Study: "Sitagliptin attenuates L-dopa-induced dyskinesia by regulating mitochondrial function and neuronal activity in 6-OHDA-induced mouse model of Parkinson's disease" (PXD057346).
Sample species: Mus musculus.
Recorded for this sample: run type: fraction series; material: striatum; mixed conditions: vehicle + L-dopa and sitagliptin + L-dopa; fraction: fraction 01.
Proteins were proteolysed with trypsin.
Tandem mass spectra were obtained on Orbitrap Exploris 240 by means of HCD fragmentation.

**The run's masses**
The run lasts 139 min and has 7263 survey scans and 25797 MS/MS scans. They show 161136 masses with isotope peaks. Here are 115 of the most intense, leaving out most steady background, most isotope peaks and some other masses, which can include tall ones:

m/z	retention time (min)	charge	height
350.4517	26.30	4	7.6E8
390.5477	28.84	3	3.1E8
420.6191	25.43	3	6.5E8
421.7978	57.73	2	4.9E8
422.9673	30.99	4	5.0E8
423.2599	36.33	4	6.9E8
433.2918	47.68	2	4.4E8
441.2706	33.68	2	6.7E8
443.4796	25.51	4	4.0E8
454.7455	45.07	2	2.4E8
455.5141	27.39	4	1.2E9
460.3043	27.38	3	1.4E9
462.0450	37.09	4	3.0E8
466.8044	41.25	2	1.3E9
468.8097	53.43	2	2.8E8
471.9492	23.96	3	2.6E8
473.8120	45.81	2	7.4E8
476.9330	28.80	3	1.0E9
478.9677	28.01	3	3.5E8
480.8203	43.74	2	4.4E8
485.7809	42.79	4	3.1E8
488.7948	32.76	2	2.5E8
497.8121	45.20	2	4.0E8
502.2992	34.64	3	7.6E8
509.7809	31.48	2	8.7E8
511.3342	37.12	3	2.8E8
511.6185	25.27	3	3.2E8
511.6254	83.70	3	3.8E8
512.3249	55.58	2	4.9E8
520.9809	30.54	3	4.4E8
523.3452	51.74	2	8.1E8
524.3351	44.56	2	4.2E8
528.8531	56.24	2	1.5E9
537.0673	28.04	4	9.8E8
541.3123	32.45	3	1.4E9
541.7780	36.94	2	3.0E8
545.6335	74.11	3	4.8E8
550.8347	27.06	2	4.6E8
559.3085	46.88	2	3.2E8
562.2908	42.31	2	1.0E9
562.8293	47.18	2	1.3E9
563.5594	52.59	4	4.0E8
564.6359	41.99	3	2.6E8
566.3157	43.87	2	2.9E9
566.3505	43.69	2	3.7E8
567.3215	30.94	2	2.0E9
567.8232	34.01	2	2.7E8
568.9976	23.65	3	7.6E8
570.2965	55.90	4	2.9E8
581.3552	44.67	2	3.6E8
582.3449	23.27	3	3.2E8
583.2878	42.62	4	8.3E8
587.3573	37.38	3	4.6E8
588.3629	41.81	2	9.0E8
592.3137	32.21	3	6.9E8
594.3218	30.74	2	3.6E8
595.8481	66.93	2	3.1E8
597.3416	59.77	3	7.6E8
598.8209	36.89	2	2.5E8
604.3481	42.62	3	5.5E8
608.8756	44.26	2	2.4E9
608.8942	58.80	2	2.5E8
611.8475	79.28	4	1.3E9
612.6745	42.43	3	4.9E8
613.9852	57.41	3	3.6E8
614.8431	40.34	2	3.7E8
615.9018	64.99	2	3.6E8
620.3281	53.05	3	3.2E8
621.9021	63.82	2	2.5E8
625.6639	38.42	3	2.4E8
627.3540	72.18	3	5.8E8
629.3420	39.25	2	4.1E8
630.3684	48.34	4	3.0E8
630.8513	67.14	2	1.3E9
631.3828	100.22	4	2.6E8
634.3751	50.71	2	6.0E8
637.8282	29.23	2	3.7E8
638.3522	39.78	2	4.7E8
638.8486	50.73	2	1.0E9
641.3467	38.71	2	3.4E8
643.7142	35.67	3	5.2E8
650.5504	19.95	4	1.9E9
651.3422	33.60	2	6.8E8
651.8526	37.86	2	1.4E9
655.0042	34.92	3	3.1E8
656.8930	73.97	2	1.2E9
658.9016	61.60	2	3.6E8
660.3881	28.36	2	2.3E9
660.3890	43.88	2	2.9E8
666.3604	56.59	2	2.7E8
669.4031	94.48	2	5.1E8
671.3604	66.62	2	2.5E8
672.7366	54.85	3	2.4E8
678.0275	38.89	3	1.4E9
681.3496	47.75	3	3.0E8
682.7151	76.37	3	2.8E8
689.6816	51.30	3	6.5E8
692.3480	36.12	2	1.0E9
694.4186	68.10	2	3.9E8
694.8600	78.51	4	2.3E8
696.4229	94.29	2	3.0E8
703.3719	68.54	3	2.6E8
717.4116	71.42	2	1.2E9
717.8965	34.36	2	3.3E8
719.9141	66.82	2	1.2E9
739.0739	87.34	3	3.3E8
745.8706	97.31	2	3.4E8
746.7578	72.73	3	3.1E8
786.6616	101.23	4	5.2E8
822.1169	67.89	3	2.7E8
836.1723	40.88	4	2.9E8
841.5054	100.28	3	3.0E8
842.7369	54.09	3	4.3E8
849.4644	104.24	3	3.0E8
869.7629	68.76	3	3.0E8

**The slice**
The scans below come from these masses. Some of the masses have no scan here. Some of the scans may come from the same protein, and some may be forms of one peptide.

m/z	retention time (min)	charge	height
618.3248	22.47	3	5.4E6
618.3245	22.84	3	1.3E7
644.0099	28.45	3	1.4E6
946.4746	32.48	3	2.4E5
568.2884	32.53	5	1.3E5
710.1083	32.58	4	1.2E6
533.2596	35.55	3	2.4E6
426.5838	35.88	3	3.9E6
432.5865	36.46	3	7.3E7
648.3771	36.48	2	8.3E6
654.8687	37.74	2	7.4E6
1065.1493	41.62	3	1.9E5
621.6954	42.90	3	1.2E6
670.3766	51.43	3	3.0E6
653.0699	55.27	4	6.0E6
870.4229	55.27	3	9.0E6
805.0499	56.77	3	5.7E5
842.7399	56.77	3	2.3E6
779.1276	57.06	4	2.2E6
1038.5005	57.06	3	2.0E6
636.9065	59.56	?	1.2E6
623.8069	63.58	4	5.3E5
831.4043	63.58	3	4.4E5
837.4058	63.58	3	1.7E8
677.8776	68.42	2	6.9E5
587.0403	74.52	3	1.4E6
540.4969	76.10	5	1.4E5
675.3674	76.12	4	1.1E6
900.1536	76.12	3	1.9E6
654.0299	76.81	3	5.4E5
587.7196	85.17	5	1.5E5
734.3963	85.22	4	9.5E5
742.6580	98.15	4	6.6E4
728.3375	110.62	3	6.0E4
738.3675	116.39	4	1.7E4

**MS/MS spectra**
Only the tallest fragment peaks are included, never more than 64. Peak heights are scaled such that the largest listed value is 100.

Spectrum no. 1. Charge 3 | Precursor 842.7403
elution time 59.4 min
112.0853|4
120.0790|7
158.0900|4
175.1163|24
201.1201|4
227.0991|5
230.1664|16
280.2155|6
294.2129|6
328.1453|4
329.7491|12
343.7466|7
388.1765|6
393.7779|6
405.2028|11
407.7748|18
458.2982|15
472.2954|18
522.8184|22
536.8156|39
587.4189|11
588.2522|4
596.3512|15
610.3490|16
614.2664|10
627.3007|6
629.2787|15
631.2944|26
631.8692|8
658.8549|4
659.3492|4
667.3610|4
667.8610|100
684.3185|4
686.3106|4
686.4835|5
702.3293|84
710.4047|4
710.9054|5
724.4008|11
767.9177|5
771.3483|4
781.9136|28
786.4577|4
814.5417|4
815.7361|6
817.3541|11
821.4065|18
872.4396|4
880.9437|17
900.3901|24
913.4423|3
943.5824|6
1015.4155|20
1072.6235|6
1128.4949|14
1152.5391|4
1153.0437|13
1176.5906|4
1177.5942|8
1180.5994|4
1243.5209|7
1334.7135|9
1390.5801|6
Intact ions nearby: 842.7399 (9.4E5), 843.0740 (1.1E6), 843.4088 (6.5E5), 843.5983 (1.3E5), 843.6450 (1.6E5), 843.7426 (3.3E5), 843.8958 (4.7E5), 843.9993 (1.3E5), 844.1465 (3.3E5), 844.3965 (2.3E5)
Explained peaks: y1 at 175.12; y3 at 405.20; y5 at 631.29; y6 at 702.33; y7 at 817.35; b1 at 587.42; b1^2 at 294.21; b2 at 686.48; b2^2 at 343.75; b3 at 814.54; b3^2 at 407.77; b4 at 943.58; b4^2 at 472.30; b5 at 1072.62; b5^2 at 536.82; b6^2 at 610.35; b7 at 1334.71; b7^2 at 667.86; b8^2 at 724.40; b9^2 at 781.91; y1-17 at 158.09; y3-17 at 388.18; y5-17 at 614.27; y6-18 at 684.32; y8-64 at 900.39; y9-64 at 1015.42; y10-64 at 1128.49; y11-64 at 1243.52; b7-18^2 at 658.85; b7-17^2 at 659.35; p-64^3 at 821.41; PE internal at 227.10; PET internal at 328.15; imm R-17 at 112.09; imm F at 120.08; whole tag at 230.17
Plausible peptides: {"[TMT6plex]-K[TMT6plex]VQEEFDIDM[Oxidation]DAPETER": "99%"}

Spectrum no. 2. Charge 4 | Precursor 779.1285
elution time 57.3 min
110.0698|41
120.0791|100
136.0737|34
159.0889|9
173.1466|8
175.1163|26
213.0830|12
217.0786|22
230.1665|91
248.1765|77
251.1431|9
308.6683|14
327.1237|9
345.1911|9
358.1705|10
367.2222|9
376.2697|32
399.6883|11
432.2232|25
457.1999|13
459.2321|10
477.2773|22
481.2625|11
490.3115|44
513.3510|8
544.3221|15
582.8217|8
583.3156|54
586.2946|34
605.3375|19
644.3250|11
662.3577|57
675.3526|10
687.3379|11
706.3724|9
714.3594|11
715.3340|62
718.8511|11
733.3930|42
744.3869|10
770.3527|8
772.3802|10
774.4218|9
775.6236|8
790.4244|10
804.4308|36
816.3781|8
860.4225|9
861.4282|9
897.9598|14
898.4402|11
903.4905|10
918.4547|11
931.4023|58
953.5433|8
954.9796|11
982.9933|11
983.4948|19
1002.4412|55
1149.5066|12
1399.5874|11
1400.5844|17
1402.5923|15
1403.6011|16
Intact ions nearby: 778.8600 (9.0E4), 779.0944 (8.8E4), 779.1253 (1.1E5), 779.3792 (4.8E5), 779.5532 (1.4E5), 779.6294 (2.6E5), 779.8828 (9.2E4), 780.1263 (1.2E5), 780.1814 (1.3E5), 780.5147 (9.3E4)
Explained peaks: y1 at 376.27; y2 at 490.31; y3 at 605.34; y4 at 662.36; y5 at 733.39; y6 at 804.43; y7 at 903.49; y15^2 at 982.99; b1 at 345.19; b2 at 432.22; b4 at 586.29; b5 at 715.33; b6 at 816.38; b7 at 931.40; b8 at 1002.44; b9 at 1149.51; a5 at 687.34; TD internal at 217.08; EGK[TMT6plex] internal at 544.32; imm F at 120.08; whole tag at 230.17; y15^2 iso1 at 983.49
Plausible peptides: {"[TMT6plex]-DSPGETDAFGNSEGK[TMT6plex]EMVAAGDNK[TMT6plex]": "99%"}

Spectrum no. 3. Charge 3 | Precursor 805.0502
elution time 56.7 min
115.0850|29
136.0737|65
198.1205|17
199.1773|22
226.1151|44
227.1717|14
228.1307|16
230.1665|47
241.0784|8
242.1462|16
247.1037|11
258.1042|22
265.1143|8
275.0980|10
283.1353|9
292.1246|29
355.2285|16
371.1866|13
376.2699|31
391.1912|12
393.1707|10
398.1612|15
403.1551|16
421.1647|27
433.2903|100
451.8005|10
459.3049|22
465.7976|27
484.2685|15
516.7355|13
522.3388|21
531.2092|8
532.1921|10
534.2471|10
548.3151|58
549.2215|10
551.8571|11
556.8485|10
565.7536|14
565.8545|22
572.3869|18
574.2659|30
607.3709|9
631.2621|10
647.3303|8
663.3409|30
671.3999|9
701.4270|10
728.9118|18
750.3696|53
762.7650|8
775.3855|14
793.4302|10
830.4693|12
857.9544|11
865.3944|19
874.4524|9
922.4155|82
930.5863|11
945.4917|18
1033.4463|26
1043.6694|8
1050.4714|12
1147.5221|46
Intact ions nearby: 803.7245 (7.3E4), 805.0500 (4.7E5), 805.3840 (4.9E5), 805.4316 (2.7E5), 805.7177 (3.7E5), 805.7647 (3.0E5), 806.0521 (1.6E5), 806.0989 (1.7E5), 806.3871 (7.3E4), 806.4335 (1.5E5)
Explained peaks: y1 at 376.27; y2 at 433.29; y3 at 548.32; y4 at 663.34; y5 at 750.37; y6 at 865.39; y7 at 922.42; y8 at 1050.47; y9 at 1147.52; y9^2 at 574.27; b2 at 227.17; b3 at 355.23; b4 at 484.27; b5 at 647.33; b6 at 775.39; b7 at 874.45; y8-17 at 1033.45; y8-18^2 at 516.74; y9-17^2 at 565.75; a2 at 199.18; PQ-28 internal at 198.12; PQ internal at 226.12; QV internal at 228.13; LQ internal at 242.15; YT-18 internal at 247.10; QE internal at 258.10; YT internal at 265.11; PQG internal at 283.14; YQ internal at 292.12; LQE internal at 371.19; YQV internal at 391.19; QYT internal at 393.17; PQGD internal at 398.16; QEY-18 internal at 403.16; QEY internal at 421.16; LQEY internal at 534.25; QEYQ internal at 549.22; imm Y at 136.07; whole tag at 230.17
Plausible peptides: {"ILQEYQVQYTPQGDSDDGK[TMT6plex]": "99%"}

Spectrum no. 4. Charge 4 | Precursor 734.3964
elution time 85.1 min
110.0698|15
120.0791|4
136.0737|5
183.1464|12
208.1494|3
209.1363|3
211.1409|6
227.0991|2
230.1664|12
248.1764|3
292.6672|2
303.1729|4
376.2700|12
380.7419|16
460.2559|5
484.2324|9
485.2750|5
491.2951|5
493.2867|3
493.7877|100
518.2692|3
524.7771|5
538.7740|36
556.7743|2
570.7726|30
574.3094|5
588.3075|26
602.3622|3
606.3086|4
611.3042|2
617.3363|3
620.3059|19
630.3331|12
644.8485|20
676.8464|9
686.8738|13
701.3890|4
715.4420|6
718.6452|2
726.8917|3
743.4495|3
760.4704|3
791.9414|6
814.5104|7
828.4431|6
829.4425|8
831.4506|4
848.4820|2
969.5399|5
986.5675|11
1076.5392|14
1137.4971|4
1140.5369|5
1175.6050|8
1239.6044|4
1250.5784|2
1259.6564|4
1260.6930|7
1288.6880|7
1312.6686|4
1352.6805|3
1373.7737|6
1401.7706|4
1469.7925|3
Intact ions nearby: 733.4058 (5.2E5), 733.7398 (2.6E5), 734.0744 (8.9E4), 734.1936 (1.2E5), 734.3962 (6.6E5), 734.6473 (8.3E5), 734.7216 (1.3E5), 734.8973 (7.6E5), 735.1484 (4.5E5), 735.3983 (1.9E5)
Explained peaks: y1 at 376.27; y2 at 491.30; y4 at 760.47; y4^2 at 380.74; y6 at 986.57; y6^2 at 493.79; y9 at 1259.66; y9^2 at 630.33; y10^2 at 686.87; y11 at 1469.79; y12^2 at 791.94; y13^2 at 848.48; b7 at 1140.54; b7^2 at 570.77; b8 at 1239.60; b8^2 at 620.31; b9 at 1352.68; b9^2 at 676.85; y4-17 at 743.45; y6-17 at 969.54; y6-17^2 at 485.28; y11-17^2 at 726.89; b7-64 at 1076.54; b8-64 at 1175.61; b8-18^2 at 611.30; b9-64 at 1288.69; b10-64 at 1401.77; b12-18^2 at 829.44; LP-28 internal at 183.15; LP internal at 211.14; PE internal at 227.10; PLGTD internal at 484.23; imm Y at 136.07; whole tag at 230.17
Plausible peptides: {"[TMT6plex]-M[Oxidation]RDSYIEVLLPLGTDPELRDK[TMT6plex]": "99%"}

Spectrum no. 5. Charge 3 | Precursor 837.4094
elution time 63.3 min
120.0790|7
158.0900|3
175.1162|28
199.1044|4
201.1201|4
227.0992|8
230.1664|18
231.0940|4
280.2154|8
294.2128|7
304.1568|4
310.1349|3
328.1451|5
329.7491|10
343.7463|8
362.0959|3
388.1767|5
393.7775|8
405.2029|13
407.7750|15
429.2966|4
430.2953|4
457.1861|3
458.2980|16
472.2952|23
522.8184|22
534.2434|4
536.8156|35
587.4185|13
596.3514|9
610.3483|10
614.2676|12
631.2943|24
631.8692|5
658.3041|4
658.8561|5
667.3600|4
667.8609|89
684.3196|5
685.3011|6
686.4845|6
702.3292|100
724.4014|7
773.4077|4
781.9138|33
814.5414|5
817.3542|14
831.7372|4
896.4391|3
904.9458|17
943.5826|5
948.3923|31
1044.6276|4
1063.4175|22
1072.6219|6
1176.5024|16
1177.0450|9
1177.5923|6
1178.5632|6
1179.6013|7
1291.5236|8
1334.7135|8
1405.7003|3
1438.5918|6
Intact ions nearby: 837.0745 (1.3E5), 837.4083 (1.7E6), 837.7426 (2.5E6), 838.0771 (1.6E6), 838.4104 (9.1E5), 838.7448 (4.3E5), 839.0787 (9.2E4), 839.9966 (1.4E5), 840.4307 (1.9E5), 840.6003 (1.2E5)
Compared with scan 1, the neutral mass is about 15.99 Da lighter. Shared peaks include scan 1's b7^2, b8^2, b9^2, y1, y3, y5, y6 and y7.
Explained peaks: y1 at 175.12; y2 at 304.16; y3 at 405.20; y4 at 534.24; y5 at 631.29; y6 at 702.33; y7 at 817.35; y8 at 948.39; y9 at 1063.42; y10 at 1176.50; y11 at 1291.52; y12 at 1438.59; b1 at 587.42; b1^2 at 294.21; b2 at 686.48; b2^2 at 343.75; b3 at 814.54; b3^2 at 407.78; b4 at 943.58; b4^2 at 472.30; b5 at 1072.62; b5^2 at 536.82; b6^2 at 610.35; b7 at 1334.71; b7^2 at 667.86; b8^2 at 724.40; b9^2 at 781.91; b11^2 at 904.95; y1-17 at 158.09; y3-17 at 388.18; y5-17 at 614.27; y6-18 at 684.32; y6-17 at 685.30; b7-18^2 at 658.86; b9-17^2 at 773.41; b11-17^2 at 896.44; a5 at 1044.63; p-17^3 at 831.74; PE-28 internal at 199.10; PE internal at 227.10; ET internal at 231.09; PET-18 internal at 310.13; PET internal at 328.15; DMD internal at 362.10; PETE internal at 457.19; imm F at 120.08; whole tag at 230.17
Plausible peptides: {"[TMT6plex]-K[TMT6plex]VQEEFDIDMDAPETER": "99%"}

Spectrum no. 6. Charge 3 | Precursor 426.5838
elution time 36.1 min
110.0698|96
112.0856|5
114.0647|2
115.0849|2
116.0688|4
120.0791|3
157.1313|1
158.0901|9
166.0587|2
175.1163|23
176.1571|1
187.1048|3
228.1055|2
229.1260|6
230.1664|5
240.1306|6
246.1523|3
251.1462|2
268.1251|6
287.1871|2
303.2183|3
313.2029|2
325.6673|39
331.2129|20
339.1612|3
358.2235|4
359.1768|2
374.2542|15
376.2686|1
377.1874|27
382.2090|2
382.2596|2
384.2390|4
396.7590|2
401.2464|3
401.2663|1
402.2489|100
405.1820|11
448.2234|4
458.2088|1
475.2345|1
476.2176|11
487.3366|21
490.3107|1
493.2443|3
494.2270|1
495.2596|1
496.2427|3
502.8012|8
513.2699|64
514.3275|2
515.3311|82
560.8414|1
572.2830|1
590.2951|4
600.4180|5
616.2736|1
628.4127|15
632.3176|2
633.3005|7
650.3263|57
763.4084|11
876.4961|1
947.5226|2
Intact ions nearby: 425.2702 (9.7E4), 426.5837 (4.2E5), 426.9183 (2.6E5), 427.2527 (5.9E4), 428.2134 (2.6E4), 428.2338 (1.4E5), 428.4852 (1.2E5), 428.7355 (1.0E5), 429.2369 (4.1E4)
Explained peaks: y1 at 175.12; y2 at 246.15; y5 at 513.27; y6 at 650.33; y6^2 at 325.67; y7 at 763.41; y7^2 at 382.21; y8 at 876.50; y9 at 947.52; b1 at 331.21; b2 at 402.25; b3 at 515.33; b4 at 628.41; y1-17 at 158.09; y2-17 at 229.13; y5-18 at 495.26; y5-17 at 496.24; y6-18 at 632.32; y6-17 at 633.30; b2-18 at 384.24; a1 at 303.22; a2 at 374.25; a3 at 487.34; a4 at 600.42; IH internal at 251.15; D[Dehydrated]GL internal at 268.13; D[Dehydrated]GLA internal at 339.16; IHD[Dehydrated]G internal at 405.18; imm H at 110.07; imm R-17 at 112.09; whole tag at 230.17
Plausible peptides: {"[TMT6plex]-TALIHD[Dehydrated]GLAR": "85%", "none of these": "15%"}

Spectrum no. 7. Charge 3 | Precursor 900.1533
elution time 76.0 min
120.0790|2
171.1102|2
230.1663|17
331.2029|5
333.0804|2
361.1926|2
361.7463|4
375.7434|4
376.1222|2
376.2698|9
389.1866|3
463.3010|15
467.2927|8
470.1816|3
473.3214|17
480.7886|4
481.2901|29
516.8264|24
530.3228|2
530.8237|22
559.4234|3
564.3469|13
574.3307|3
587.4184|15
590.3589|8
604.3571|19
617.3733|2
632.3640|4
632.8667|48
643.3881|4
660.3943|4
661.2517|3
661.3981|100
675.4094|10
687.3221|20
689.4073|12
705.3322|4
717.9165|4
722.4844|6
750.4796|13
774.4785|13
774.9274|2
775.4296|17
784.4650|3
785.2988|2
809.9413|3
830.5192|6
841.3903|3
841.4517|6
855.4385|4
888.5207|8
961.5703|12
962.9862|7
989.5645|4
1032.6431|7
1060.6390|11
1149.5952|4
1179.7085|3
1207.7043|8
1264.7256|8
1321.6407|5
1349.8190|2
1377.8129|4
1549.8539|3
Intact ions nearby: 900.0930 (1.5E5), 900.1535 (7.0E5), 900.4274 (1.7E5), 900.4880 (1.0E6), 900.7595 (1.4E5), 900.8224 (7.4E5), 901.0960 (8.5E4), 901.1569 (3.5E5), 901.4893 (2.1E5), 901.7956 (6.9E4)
Explained peaks: y1 at 376.27; y2 at 463.30; y3 at 564.35; y4 at 661.40; y4^2 at 331.20; y5 at 774.48; y6 at 888.52; y7 at 989.56; y8 at 1149.60; y10 at 1321.64; b1 at 587.42; b2 at 750.48; b2^2 at 375.74; b4 at 961.57; b4^2 at 481.29; b5 at 1060.64; b5^2 at 530.82; b6 at 1207.70; b6^2 at 604.36; b7 at 1264.73; b7^2 at 632.87; b8 at 1377.81; b8^2 at 689.41; b9^2 at 717.92; b10 at 1549.85; b10^2 at 775.43; b11^2 at 855.44; b13^2 at 962.99; y4-18 at 643.39; a1 at 559.42; a2 at 722.48; a5 at 1032.64; a6 at 1179.71; a8 at 1349.82; GI internal at 171.11; GDC[Carbamidomethyl] internal at 333.08; C[Carbamidomethyl]TN internal at 376.12; imm F at 120.08; whole tag at 230.17
Plausible peptides: {"[TMT6plex]-K[TMT6plex]YPNVFGIGDC[Carbamidomethyl]TNLPTSK[TMT6plex]": "99%"}

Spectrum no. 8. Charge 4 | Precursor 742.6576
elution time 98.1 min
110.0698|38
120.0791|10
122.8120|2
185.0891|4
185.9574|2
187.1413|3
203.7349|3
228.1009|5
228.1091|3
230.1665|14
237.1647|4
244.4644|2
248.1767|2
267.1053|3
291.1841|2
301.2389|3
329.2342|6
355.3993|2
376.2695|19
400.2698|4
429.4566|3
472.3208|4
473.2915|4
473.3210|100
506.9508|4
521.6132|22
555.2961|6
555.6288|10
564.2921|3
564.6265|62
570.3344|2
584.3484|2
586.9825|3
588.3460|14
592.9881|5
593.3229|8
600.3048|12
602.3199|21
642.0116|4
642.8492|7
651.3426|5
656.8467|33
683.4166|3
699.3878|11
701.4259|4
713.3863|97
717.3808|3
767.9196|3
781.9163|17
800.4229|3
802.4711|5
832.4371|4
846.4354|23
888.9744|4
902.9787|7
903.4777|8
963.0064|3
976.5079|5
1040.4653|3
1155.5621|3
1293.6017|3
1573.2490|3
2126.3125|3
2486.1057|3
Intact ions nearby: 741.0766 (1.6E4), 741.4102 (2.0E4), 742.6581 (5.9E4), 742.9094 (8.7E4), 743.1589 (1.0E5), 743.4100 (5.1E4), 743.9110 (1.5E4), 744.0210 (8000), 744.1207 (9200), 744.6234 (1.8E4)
Explained peaks: y1 at 376.27; y2 at 473.32; y2^2 at 237.16; y3 at 588.35; y4 at 701.43; y5 at 802.47; b1 at 329.23; b2 at 400.27; b4 at 584.35; b6 at 800.42; b9^2 at 600.30; b10^2 at 656.85; b11^2 at 713.39; b12^2 at 781.92; b12^3 at 521.61; b13^2 at 846.44; b13^3 at 564.63; b14^2 at 902.98; b14^3 at 602.32; b15^2 at 976.51; b15^3 at 651.34; b20^3 at 832.44; y3-18 at 570.33; y4-18 at 683.42; a1 at 301.24; PS internal at 185.09; HE internal at 267.11; imm H at 110.07; imm F at 120.08; whole tag at 230.17; b14^2 iso1 at 903.48
Plausible peptides: {"[TMT6plex]-VAPSSEERNIIHELFLTTLDPK[TMT6plex]": "99%"}

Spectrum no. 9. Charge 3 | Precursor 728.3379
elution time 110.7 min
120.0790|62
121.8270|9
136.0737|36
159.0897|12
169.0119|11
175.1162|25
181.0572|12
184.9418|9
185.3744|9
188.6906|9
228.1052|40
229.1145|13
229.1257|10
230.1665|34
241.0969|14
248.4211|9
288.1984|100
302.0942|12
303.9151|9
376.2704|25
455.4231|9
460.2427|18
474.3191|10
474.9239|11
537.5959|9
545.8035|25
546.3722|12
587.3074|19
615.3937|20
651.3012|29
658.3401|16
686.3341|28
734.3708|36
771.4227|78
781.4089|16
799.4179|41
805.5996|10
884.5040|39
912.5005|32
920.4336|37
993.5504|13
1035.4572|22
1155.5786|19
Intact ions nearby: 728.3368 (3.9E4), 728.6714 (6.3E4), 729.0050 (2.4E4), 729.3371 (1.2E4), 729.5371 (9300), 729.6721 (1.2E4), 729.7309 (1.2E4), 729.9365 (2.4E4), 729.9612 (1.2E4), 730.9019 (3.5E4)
Explained peaks: nothing assigned
Plausible peptides: not identified

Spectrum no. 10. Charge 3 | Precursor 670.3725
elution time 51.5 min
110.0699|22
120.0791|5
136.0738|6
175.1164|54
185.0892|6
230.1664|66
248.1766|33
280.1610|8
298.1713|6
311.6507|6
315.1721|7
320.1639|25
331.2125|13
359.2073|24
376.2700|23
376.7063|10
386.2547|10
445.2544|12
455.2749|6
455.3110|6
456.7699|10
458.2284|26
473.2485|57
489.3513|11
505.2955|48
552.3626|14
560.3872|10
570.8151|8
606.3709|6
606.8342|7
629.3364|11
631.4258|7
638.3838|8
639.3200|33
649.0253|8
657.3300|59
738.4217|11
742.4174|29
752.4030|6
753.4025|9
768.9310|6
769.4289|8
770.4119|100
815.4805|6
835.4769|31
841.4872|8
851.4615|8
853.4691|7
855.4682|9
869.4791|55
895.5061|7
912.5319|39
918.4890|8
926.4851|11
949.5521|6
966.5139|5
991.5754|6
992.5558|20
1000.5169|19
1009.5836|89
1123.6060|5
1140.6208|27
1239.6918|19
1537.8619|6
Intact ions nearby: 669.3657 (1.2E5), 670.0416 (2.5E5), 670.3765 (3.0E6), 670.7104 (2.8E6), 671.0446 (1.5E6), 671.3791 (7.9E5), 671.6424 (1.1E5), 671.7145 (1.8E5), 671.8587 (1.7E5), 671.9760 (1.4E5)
Explained peaks: y1 at 175.12; y4 at 458.23; y5 at 815.48; y6 at 912.53; y6^2 at 456.77; y7 at 1009.58; y7^2 at 505.30; y8 at 1140.62; y8^2 at 570.82; y9 at 1239.69; y12^2 at 768.93; b1 at 359.21; b2 at 473.25; b4 at 657.33; b5 at 770.41; b6 at 869.48; b7 at 1000.52; y6-17 at 895.51; y7-18 at 991.58; y7-17 at 992.56; y8-17 at 1123.61; b4-18 at 639.32; b5-18 at 752.40; b6-18 at 851.46; a1 at 331.21; a2 at 445.25; a4 at 629.34; a5 at 742.42; a6 at 841.49; PS internal at 185.09; PSL-18 internal at 280.16; PSL internal at 298.17; PK[TMT6plex] internal at 455.31; PPK[TMT6plex] internal at 552.36; PK[TMT6plex]PAD internal at 738.42; PPK[TMT6plex]PAD internal at 835.48; whole tag at 230.17; y12^2 iso1 at 769.43
Plausible peptides: {"[TMT6plex]-ENPSLVMPPK[TMT6plex]PADR": "99%"}

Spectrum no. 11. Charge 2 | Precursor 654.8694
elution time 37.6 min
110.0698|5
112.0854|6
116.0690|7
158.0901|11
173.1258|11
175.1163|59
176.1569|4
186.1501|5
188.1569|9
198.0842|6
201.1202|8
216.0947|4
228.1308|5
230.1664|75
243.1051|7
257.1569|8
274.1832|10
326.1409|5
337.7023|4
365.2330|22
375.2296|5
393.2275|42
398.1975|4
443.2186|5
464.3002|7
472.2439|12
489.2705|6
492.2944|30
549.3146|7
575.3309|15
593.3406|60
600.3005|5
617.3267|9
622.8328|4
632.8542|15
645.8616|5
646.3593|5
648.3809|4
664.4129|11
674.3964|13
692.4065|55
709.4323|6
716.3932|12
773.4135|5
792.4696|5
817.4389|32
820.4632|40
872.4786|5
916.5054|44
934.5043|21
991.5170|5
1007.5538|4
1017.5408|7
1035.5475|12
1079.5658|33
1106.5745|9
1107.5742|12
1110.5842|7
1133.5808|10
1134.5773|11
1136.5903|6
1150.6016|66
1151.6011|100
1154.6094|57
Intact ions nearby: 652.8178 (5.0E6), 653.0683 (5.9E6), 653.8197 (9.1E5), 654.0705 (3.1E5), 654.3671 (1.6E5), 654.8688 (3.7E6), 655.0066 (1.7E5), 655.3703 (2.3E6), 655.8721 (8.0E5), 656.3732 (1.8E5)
Explained peaks: y1 at 175.12; y2 at 274.18; y3 at 375.23; y4 at 489.27; y5 at 617.33; y6 at 716.39; y7 at 817.44; y8 at 916.51; b1 at 393.23; b2 at 492.29; b3 at 593.34; b4 at 692.41; b5 at 820.46; b6 at 934.50; b7 at 1035.55; y1-17 at 158.09; y2-17 at 257.16; y4-17 at 472.24; y5-17 at 600.30; b3-18 at 575.33; b4-18 at 674.40; b7-18 at 1017.54; a1 at 365.23; a2 at 464.30; a4 at 664.41; a5 at 792.47; a7 at 1007.55; p-18^2 at 645.86; p-17^2 at 646.36; VT-28 internal at 173.13; NT-18 internal at 198.08; VT internal at 201.12; NT internal at 216.09; VQ internal at 228.13; QN internal at 243.11; TVQN internal at 443.22; imm R-17 at 112.09; whole tag at 230.17
Plausible peptides: {"[TMT6plex]-YVTVQNTVR": "99%"}

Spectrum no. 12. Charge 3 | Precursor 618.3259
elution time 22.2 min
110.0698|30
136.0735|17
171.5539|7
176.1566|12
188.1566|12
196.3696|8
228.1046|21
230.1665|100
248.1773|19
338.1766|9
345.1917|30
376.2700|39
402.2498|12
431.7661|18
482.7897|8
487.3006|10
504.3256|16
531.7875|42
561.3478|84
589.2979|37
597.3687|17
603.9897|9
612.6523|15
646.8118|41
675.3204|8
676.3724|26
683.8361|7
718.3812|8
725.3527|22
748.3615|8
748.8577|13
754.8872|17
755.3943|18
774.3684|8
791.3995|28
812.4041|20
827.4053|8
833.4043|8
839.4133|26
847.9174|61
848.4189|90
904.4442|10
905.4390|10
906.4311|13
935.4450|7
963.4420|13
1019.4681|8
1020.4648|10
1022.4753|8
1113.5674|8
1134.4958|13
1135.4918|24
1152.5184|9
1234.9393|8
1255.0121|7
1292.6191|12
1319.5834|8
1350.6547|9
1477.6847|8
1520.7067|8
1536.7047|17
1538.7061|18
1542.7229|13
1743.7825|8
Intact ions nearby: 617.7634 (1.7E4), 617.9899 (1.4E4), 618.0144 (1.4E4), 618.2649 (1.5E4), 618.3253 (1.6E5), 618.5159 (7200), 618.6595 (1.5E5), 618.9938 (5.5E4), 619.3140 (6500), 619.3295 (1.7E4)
Explained peaks: y1 at 376.27; y2 at 504.33; y3 at 561.35; y4 at 676.37; y5 at 791.40; y6 at 906.43; y7 at 963.44; y10^2 at 754.89; b1 at 345.19; b3^2 at 402.25; b6^2 at 531.79; b7^2 at 589.30; b8 at 1292.62; b8^2 at 646.81; b9^2 at 675.32; b10 at 1477.68; y2-17 at 487.30; y5-17 at 774.37; y9-17 at 1134.50; p-17^3 at 612.65; whole tag at 230.17; y10^2 iso1 at 755.39
Plausible peptides: {"[TMT6plex]-DK[TMT6plex]TSGDN[Deamidated]DGQK[TMT6plex]": "99%"}

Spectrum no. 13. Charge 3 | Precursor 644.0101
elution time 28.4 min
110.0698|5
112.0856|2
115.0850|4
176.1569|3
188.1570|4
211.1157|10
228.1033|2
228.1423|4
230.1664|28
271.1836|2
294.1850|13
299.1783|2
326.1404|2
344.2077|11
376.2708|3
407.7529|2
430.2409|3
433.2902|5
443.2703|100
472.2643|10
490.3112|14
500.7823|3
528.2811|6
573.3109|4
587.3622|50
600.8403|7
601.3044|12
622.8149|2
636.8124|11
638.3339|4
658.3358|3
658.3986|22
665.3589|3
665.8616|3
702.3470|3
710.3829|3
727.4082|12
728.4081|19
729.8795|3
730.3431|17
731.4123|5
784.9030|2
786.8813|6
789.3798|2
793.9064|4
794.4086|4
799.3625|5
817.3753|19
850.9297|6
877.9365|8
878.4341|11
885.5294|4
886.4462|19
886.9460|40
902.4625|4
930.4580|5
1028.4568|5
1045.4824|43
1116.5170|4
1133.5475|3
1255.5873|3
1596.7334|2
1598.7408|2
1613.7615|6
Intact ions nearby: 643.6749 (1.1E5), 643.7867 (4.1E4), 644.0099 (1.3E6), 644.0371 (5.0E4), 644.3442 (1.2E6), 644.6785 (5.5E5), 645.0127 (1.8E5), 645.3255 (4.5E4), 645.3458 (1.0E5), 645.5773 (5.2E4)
Explained peaks: y1 at 376.27; y2 at 433.29; y3 at 490.31; y4 at 587.36; y4^2 at 294.19; y5 at 658.40; y6^2 at 407.75; y7 at 885.53; y7^2 at 443.27; y8^2 at 500.78; y10^2 at 600.84; y11^2 at 665.36; y12^2 at 729.88; y13^2 at 793.91; b1 at 344.21; b2 at 472.26; b3 at 601.30; b4 at 730.34; b5 at 817.38; b6 at 930.46; b7 at 1045.48; b8 at 1116.52; b9^2 at 636.81; y13-18^2 at 784.90; b5-18 at 799.36; b7-17 at 1028.46; b9-17 at 1255.59; a3 at 573.31; a4 at 702.35; a5 at 789.38; a6 at 902.46; p-17^3 at 638.33; AR internal at 228.14; ARA internal at 299.18; imm R-17 at 112.09; whole tag at 230.17; y11^2 iso1 at 665.86; y13^2 iso1 at 794.41
Plausible peptides: {"[TMT6plex]-NQEESIDARAPGGK[TMT6plex]": "99%"}

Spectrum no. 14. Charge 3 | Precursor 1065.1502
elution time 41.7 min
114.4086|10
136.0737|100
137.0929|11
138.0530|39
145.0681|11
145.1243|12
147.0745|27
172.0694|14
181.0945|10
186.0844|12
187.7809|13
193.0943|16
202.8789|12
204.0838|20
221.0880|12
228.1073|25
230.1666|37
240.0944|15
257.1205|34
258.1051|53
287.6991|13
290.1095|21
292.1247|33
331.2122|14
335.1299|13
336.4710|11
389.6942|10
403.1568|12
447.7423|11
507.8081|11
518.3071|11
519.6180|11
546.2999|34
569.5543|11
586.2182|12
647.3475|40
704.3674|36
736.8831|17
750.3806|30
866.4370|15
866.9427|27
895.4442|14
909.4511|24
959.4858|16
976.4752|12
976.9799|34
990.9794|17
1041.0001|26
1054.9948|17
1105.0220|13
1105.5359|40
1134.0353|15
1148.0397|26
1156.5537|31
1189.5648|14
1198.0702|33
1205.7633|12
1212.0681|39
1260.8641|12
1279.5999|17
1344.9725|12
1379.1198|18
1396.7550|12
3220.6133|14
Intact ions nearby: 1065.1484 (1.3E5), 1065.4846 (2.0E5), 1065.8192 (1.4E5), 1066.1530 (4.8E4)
Explained peaks: y1 at 147.07; b1 at 331.21; b3 at 546.30; b4 at 647.35; b5 at 704.37; b8 at 959.49; b12^2 at 750.38; b17^2 at 1054.99; y2-18 at 257.12; y2-17 at 258.11; a3 at 518.31; YGN internal at 335.13; imm Y at 136.07; whole tag at 230.17
Plausible peptides: {"[TMT6plex]-TSQTGPSAQQQRPYGYEQGQYGNYQQ": "90%"}

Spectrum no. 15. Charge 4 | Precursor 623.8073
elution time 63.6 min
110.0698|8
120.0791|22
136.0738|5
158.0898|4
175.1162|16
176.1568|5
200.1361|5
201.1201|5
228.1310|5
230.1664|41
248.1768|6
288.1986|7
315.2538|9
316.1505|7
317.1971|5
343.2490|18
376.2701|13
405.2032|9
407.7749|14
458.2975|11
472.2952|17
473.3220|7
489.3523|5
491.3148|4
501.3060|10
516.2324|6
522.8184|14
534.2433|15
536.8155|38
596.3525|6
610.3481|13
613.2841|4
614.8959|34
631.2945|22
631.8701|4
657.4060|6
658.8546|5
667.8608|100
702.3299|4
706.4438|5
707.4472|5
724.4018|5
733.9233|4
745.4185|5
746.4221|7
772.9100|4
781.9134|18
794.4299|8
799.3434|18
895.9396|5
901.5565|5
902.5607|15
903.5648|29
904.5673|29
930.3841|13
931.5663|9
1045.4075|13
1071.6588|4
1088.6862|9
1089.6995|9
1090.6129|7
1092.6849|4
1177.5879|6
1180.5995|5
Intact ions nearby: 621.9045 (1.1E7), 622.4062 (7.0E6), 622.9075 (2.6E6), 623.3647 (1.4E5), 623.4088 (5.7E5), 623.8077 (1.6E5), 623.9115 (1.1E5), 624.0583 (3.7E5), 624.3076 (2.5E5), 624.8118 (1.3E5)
Relative to scan 5, the neutral mass is about 18.01 Da lighter. The peaks in common include scan 5's b7^2, b8^2, b9^2, y1, y3, y4, y5 and y6. Shifted by that mass, divided by the ion's charge: scan 5's b11^2 to 895.94, y7 to 799.34, y8 to 930.38, y9 to 1045.41.
Explained peaks: y1 at 175.12; y3 at 405.20; y4 at 534.24; y5 at 631.29; y5^2 at 316.15; y6 at 702.33; y7 at 799.34; y8 at 930.38; y9 at 1045.41; b3^2 at 407.77; b4^2 at 472.30; b5^2 at 536.82; b6^2 at 610.35; b7^2 at 667.86; b8^2 at 724.40; b9^2 at 781.91; b11^2 at 895.94; y1-17 at 158.09; y4-18 at 516.23; y5-18 at 613.28; b7-18^2 at 658.85; b9-18^2 at 772.91; VQ-28 internal at 200.14; VQ internal at 228.13; imm F at 120.08; whole tag at 230.17
Plausible peptides: {"[TMT6plex]-K[TMT6plex]VQEEFDIDMD[Dehydrated]APETER": "90%"}

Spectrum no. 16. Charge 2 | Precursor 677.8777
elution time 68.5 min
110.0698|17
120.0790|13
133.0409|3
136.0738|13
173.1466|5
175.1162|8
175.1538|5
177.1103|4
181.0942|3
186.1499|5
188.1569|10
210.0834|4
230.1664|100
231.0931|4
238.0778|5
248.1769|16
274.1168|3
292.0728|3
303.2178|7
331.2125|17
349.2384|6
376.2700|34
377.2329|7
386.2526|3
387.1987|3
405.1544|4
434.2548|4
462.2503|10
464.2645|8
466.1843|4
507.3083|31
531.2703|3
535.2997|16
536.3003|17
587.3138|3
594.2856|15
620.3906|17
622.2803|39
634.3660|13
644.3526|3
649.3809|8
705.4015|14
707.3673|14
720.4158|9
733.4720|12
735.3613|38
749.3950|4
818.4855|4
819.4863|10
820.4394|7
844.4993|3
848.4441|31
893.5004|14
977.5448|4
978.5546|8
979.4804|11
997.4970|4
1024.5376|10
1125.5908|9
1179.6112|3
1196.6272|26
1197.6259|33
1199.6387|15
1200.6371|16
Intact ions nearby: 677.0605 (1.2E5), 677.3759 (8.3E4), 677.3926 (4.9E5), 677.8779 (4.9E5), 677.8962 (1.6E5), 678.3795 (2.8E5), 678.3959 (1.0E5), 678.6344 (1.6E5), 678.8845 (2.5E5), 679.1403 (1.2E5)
Explained peaks: y1 at 376.27; y2 at 507.31; y3 at 620.39; y4 at 733.47; y5 at 893.50; y6 at 1024.54; b1 at 331.21; b2 at 462.25; b3 at 622.28; b4 at 735.36; b5 at 848.44; b6 at 979.48; a1 at 303.22; a2 at 434.25; a3 at 594.29; a4 at 707.37; C[Carbamidomethyl]LI internal at 387.20; MC[Carbamidomethyl]L internal at 405.15; imm C(cam) at 133.04; whole tag at 230.17
Plausible peptides: {"[TMT6plex]-TMC[Carbamidomethyl]LIMK[TMT6plex]": "99%"}

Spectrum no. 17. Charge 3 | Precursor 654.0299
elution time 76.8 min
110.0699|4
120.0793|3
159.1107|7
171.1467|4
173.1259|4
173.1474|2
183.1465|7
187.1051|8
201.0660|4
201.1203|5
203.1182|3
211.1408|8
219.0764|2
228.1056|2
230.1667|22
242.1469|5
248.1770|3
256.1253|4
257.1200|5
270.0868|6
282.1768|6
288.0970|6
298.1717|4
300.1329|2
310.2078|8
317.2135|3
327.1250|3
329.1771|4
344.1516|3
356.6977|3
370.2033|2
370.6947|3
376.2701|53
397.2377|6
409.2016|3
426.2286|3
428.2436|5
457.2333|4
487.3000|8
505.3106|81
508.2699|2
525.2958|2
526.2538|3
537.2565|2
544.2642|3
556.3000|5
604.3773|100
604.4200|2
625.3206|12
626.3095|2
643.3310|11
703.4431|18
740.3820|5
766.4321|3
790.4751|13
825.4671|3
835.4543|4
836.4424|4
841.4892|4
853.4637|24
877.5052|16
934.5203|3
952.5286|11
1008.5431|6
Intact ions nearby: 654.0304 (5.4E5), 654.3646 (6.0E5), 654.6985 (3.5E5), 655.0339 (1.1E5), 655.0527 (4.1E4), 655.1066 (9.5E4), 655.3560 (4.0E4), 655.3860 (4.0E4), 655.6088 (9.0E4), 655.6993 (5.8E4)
Explained peaks: nothing assigned
Plausible peptides: no peptide assigned

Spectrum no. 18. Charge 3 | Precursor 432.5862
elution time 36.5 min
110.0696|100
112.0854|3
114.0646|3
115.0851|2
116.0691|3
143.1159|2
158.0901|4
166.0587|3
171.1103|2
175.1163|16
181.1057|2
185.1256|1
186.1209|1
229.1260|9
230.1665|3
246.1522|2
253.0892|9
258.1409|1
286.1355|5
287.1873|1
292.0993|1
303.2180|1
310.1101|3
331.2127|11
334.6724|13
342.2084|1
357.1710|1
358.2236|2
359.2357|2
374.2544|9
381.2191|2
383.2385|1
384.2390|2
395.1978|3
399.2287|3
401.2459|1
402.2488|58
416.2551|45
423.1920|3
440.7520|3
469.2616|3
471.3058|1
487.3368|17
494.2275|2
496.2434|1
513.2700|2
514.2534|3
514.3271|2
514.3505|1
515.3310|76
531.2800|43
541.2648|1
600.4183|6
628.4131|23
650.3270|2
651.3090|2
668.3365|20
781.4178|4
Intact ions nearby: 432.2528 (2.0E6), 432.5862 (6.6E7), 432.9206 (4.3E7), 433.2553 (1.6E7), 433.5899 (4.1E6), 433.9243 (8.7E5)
Relative to scan 6, this peptide measures about 18.01 Da heavier. Shared peaks include scan 6's b1, b2, b3, b4, y1 and y2. Moved by the same mass, divided by the ion's charge: that scan's y5 to 531.28, y6 to 668.34, y6^2 to 334.67, y7 to 781.42.
Explained peaks: y1 at 175.12; y2 at 246.15; y3 at 359.24; y4 at 416.26; y5 at 531.28; y6 at 668.34; y6^2 at 334.67; y7 at 781.42; b1 at 331.21; b2 at 402.25; b3 at 515.33; b4 at 628.41; b5^2 at 383.24; b6^2 at 440.75; b7^2 at 469.26; y1-17 at 158.09; y2-17 at 229.13; y3-17 at 342.21; y4-17 at 399.23; y5-18 at 513.27; y5-17 at 514.25; y6-18 at 650.33; y6-17 at 651.31; b2-18 at 384.24; a1 at 303.22; a2 at 374.25; a3 at 487.34; a4 at 600.42; GL-28 internal at 143.12; GL internal at 171.11; AL internal at 185.13; HD internal at 253.09; DGL internal at 286.14; HDG internal at 310.11; DGLA internal at 357.17; IHDG internal at 423.19; imm H at 110.07; imm R-17 at 112.09; whole tag at 230.17
Plausible peptides: {"[TMT6plex]-TALIHDGLAR": "99%"}

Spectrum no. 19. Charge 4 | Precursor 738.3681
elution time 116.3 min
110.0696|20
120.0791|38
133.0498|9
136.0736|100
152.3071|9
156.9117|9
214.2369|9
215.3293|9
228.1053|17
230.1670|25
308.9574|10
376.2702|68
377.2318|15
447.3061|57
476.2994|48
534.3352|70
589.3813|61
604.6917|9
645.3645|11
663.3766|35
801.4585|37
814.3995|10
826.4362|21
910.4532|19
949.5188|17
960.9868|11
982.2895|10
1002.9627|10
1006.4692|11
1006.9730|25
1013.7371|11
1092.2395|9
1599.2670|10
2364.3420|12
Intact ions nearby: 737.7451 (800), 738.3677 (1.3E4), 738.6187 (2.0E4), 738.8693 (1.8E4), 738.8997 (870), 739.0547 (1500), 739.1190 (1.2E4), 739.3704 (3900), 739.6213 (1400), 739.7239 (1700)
Explained peaks: y1 at 376.27; y2 at 447.31; y3 at 534.34; y4 at 663.38; y5 at 826.44; b1 at 377.23; b2 at 476.30; b3 at 589.38; b5 at 801.46; b15^2 at 1006.47; y4-18 at 645.36; imm H at 110.07; imm F at 120.08; imm Y at 136.07; whole tag at 230.17; b15^2 iso1 at 1006.97
Plausible peptides: {"[TMT6plex]-FVIPDFM[Oxidation]SFTSHIDELYESAK[TMT6plex]": "99%"}

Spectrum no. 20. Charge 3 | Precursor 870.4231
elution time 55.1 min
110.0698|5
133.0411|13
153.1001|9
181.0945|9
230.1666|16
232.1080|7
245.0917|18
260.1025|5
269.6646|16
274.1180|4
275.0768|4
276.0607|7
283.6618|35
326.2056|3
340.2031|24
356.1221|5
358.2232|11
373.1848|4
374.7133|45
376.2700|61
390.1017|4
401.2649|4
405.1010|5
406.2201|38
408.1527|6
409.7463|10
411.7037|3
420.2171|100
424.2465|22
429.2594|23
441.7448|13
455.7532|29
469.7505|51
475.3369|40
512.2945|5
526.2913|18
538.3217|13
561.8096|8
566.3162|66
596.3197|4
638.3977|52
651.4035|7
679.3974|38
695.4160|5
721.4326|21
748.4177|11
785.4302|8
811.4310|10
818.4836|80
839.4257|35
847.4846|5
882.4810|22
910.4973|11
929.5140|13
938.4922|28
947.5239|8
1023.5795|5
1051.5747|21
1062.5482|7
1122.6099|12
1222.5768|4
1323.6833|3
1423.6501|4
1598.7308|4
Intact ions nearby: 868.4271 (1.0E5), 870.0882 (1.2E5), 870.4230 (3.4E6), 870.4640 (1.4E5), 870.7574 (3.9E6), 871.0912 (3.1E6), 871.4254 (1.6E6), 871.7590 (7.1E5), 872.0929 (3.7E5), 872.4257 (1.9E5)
Explained peaks: y1 at 376.27; y2 at 475.34; y3 at 638.40; y4 at 785.43; y5 at 882.48; y5^2 at 441.74; b1 at 358.22; b2 at 429.26; b3 at 566.32; b3^2 at 283.66; b4 at 679.40; b4^2 at 340.20; b5 at 839.43; b5^2 at 420.22; b6 at 938.49; b6^2 at 469.75; b7 at 1051.57; b7^2 at 526.29; b8 at 1122.61; b8^2 at 561.81; b10 at 1323.68; b12 at 1598.73; y4-64 at 721.43; y5-64 at 818.48; y5-64^2 at 409.75; y6-64 at 947.52; y7-64 at 1062.55; y8-64 at 1222.58; y10-64 at 1423.65; b5-17^2 at 411.70; b9-18^2 at 596.32; a2 at 401.26; a3 at 538.32; a4 at 651.40; a5 at 811.43; a6 at 910.50; a7 at 1023.58; C[Carbamidomethyl]V-28 internal at 232.11; PM[Oxidation] internal at 245.09; C[Carbamidomethyl]V internal at 260.10; LC[Carbamidomethyl] internal at 274.12; NC[Carbamidomethyl] internal at 275.08; C[Carbamidomethyl]D internal at 276.06; LC[Carbamidomethyl]V internal at 373.18; NC[Carbamidomethyl]D internal at 390.10; C[Carbamidomethyl]DE internal at 405.10; PM[Oxidation]Y internal at 408.15; imm H at 110.07; imm C(cam) at 133.04; whole tag at 230.17
Plausible peptides: {"[TMT6plex]-QAHLC[Carbamidomethyl]VLASNC[Carbamidomethyl]DEPM[Oxidation]YVK[TMT6plex]": "99%"}

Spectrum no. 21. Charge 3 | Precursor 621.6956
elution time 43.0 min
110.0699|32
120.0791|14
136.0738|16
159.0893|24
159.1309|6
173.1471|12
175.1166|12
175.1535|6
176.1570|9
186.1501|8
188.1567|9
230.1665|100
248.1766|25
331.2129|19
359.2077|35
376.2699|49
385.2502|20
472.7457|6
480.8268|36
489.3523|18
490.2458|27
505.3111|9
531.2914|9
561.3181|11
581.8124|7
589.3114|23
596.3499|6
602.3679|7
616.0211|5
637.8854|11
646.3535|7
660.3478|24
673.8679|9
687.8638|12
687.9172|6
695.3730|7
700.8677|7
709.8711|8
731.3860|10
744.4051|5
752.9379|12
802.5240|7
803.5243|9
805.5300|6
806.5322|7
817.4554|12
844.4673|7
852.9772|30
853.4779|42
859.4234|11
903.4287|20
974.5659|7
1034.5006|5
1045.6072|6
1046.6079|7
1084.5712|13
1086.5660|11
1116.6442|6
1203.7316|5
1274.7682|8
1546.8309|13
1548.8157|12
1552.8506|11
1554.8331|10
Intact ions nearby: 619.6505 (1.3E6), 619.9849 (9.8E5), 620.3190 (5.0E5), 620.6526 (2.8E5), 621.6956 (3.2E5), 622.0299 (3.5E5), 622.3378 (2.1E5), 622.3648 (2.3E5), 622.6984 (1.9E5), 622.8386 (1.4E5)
Explained peaks: y1 at 376.27; y2 at 489.35; y4^2 at 480.83; y7 at 1203.73; y7^2 at 602.37; y8 at 1274.77; y8^2 at 637.89; y10^2 at 752.94; b1 at 359.21; b2 at 490.25; b3 at 589.31; b4 at 660.35; b5 at 731.39; b7 at 903.43; b9^2 at 687.86; b10^2 at 744.41; a1 at 331.21; a3 at 561.32; p-17^3 at 616.02; whole tag at 230.17
Plausible peptides: {"[TMT6plex]-EMVAAGDNK[TMT6plex]IK[TMT6plex]": "99%"}

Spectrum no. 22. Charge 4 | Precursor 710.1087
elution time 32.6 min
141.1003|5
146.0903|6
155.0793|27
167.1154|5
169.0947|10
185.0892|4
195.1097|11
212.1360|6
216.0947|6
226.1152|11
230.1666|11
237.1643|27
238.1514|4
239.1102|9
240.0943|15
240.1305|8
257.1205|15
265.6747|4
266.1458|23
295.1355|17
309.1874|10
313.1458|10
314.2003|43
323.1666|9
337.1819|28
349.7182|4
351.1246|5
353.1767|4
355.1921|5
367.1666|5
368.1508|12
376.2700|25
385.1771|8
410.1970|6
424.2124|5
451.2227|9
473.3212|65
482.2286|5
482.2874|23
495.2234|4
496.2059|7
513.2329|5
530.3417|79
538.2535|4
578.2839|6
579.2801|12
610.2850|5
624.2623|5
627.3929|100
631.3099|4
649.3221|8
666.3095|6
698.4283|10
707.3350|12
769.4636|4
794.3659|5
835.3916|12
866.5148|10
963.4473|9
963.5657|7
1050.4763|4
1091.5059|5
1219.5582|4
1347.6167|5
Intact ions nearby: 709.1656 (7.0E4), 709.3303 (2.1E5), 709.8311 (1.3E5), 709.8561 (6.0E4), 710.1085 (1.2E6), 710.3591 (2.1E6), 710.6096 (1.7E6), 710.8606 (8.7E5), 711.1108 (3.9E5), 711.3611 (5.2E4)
Explained peaks: y1 at 376.27; y2 at 473.32; y2^2 at 237.16; y3 at 530.34; y3^2 at 265.67; y4 at 627.39; y4^2 at 314.20; y5 at 698.43; y5^2 at 349.72; y6 at 769.46; y7 at 866.51; y8 at 963.57; y8^2 at 482.29; b3 at 216.09; b4 at 313.15; b5 at 410.20; b6 at 538.25; b7 at 666.31; b8 at 794.37; b10 at 1050.48; b4-18 at 295.14; PA-28 internal at 141.10; PG internal at 155.08; PP-28 internal at 167.12; PA internal at 169.09; SP internal at 185.09; PP internal at 195.11; PQ internal at 226.12; PAA internal at 240.13; QQ internal at 257.12; PPA internal at 266.15; PPQ internal at 323.17; PPAA internal at 337.18; GTPP internal at 353.18; QQQ internal at 385.18; TPPQ internal at 424.21; PPQQ internal at 451.22; PQQQ internal at 482.23; QQQQ internal at 513.23; PPQQQ internal at 579.28; PQQQQ internal at 610.29; PPQQQQ internal at 707.34; whole tag at 230.17
Plausible peptides: {"GGTPPQQQQQQQQQPGASPPAAPGPK[TMT6plex]": "99%"}

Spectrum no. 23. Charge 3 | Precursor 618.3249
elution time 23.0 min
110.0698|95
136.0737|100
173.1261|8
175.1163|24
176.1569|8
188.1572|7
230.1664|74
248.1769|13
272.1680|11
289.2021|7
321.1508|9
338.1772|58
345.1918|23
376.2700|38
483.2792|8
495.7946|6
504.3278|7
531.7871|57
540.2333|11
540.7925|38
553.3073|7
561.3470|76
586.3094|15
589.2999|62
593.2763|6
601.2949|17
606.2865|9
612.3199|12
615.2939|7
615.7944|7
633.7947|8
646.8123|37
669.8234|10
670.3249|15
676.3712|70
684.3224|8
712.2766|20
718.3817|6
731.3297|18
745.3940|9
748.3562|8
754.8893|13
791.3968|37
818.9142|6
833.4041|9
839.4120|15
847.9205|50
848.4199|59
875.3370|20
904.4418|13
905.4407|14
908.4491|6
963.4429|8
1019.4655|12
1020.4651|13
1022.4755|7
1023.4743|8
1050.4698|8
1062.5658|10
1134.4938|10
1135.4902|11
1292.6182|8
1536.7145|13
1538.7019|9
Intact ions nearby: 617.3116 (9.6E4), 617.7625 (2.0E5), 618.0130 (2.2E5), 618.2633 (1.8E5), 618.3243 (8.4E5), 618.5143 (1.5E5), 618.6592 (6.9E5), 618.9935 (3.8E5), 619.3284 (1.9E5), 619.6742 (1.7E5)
Same precursor as scan 12. The peaks in common include that scan's b8^2, y1, y2, y3, y4, y5, y7 and y10^2.
Explained peaks: y1 at 376.27; y2 at 504.33; y3 at 561.35; y4 at 676.37; y5 at 791.40; y7 at 963.44; y8 at 1050.47; y10^2 at 754.89; b1 at 345.19; b6 at 1062.57; b6^2 at 531.79; b7^2 at 589.30; b8 at 1292.62; b8^2 at 646.81; y9-17 at 1134.49; p-18^3 at 612.32; whole tag at 230.17; y9-17 iso1 at 1135.49
Plausible peptides: {"[TMT6plex]-DK[TMT6plex]TSGDN[Deamidated]DGQK[TMT6plex]": "99%"}

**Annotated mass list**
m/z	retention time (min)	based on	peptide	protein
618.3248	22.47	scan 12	[TMT6plex]-DK[TMT6plex]TSGDN[Deamidated]DGQK[TMT6plex]	Pcp4
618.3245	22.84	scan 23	[TMT6plex]-DK[TMT6plex]TSGDN[Deamidated]DGQK[TMT6plex]	Pcp4
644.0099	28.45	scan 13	[TMT6plex]-NQEESIDARAPGGK[TMT6plex]	Flii
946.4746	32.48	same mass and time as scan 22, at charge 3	GGTPPQQQQQQQQQPGASPPAAPGPK[TMT6plex]	Gls
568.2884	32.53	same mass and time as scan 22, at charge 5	GGTPPQQQQQQQQQPGASPPAAPGPK[TMT6plex]	Gls
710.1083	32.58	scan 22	GGTPPQQQQQQQQQPGASPPAAPGPK[TMT6plex]	Gls
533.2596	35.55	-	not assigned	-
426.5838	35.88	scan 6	[TMT6plex]-TALIHD[Dehydrated]GLAR	Rps12
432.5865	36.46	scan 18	[TMT6plex]-TALIHDGLAR	Rps12
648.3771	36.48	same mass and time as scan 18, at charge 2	[TMT6plex]-TALIHDGLAR	Rps12
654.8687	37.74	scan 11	[TMT6plex]-YVTVQNTVR	Acot9 (or a close relative)
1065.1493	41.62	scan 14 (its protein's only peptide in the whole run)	[TMT6plex]-TSQTGPSAQQQRPYGYEQGQYGNYQQ	Ss18l1 (rests on one peptide)
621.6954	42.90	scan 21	[TMT6plex]-EMVAAGDNK[TMT6plex]IK[TMT6plex]	Gls
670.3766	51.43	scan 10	[TMT6plex]-ENPSLVMPPK[TMT6plex]PADR	Flii
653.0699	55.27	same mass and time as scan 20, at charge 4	[TMT6plex]-QAHLC[Carbamidomethyl]VLASNC[Carbamidomethyl]DEPM[Oxidation]YVK[TMT6plex]	Rps12
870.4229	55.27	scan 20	[TMT6plex]-QAHLC[Carbamidomethyl]VLASNC[Carbamidomethyl]DEPM[Oxidation]YVK[TMT6plex]	Rps12
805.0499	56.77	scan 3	ILQEYQVQYTPQGDSDDGK[TMT6plex]	Gls
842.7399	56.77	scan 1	[TMT6plex]-K[TMT6plex]VQEEFDIDM[Oxidation]DAPETER	Pcp4
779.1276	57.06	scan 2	[TMT6plex]-DSPGETDAFGNSEGK[TMT6plex]EMVAAGDNK[TMT6plex]	Gls
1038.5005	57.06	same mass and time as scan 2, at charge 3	[TMT6plex]-DSPGETDAFGNSEGK[TMT6plex]EMVAAGDNK[TMT6plex]	Gls
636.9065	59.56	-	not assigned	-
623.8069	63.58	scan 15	[TMT6plex]-K[TMT6plex]VQEEFDIDMD[Dehydrated]APETER	Pcp4
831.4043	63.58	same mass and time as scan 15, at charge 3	[TMT6plex]-K[TMT6plex]VQEEFDIDMD[Dehydrated]APETER	Pcp4
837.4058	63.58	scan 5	[TMT6plex]-K[TMT6plex]VQEEFDIDMDAPETER	Pcp4
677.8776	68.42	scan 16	[TMT6plex]-TMC[Carbamidomethyl]LIMK[TMT6plex]	Sqor
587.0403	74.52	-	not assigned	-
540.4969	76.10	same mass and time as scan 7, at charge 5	[TMT6plex]-K[TMT6plex]YPNVFGIGDC[Carbamidomethyl]TNLPTSK[TMT6plex]	Sqor
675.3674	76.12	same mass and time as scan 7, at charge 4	[TMT6plex]-K[TMT6plex]YPNVFGIGDC[Carbamidomethyl]TNLPTSK[TMT6plex]	Sqor
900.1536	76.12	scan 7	[TMT6plex]-K[TMT6plex]YPNVFGIGDC[Carbamidomethyl]TNLPTSK[TMT6plex]	Sqor
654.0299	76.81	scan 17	not assigned	-
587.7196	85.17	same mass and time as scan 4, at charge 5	[TMT6plex]-M[Oxidation]RDSYIEVLLPLGTDPELRDK[TMT6plex]	Acot9
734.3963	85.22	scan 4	[TMT6plex]-M[Oxidation]RDSYIEVLLPLGTDPELRDK[TMT6plex]	Acot9
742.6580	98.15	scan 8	[TMT6plex]-VAPSSEERNIIHELFLTTLDPK[TMT6plex]	Acot9
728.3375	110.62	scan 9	not assigned	-
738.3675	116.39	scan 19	[TMT6plex]-FVIPDFM[Oxidation]SFTSHIDELYESAK[TMT6plex]	Gls

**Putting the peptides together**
- Scans 1, 5, 12, 15 and 23: 2 peptides of Calmodulin regulator protein PCP4 (Pcp4, P63054). These scans cover residues 14-41 of its 62 residues.
- Scans 2, 3, 19, 21 and 22: 5 peptides of Glutaminase kidney isoform, mitochondrial (Gls, D3Z7P3). These scans cover residues 86-137, 224-244 and 643-661 of its 674 residues.
- Scans 4, 8 and 11: 3 peptides of Acyl-coenzyme A thioesterase 9, mitochondrial (Acot9, Q9R0X4). These scans cover residues 82-111 and 251-272 of its 439 residues. 1 of the peptides could also come from a close relative.
- Scans 6, 18 and 20: 2 peptides of Small ribosomal subunit protein eS12 (Rps12, P63323). These scans cover residues 24-33 and 46-63 of its 132 residues.
- Scans 7 and 16: 2 peptides of Sulfide:quinone oxidoreductase, mitochondrial (Sqor, Q9R112). These scans cover residues 327-344 and 359-365 of its 450 residues.
- Scans 10 and 13: 2 peptides of Protein flightless-1 homolog (Flii, Q9JJ28). These scans cover residues 372-385 and 459-472 of its 1271 residues.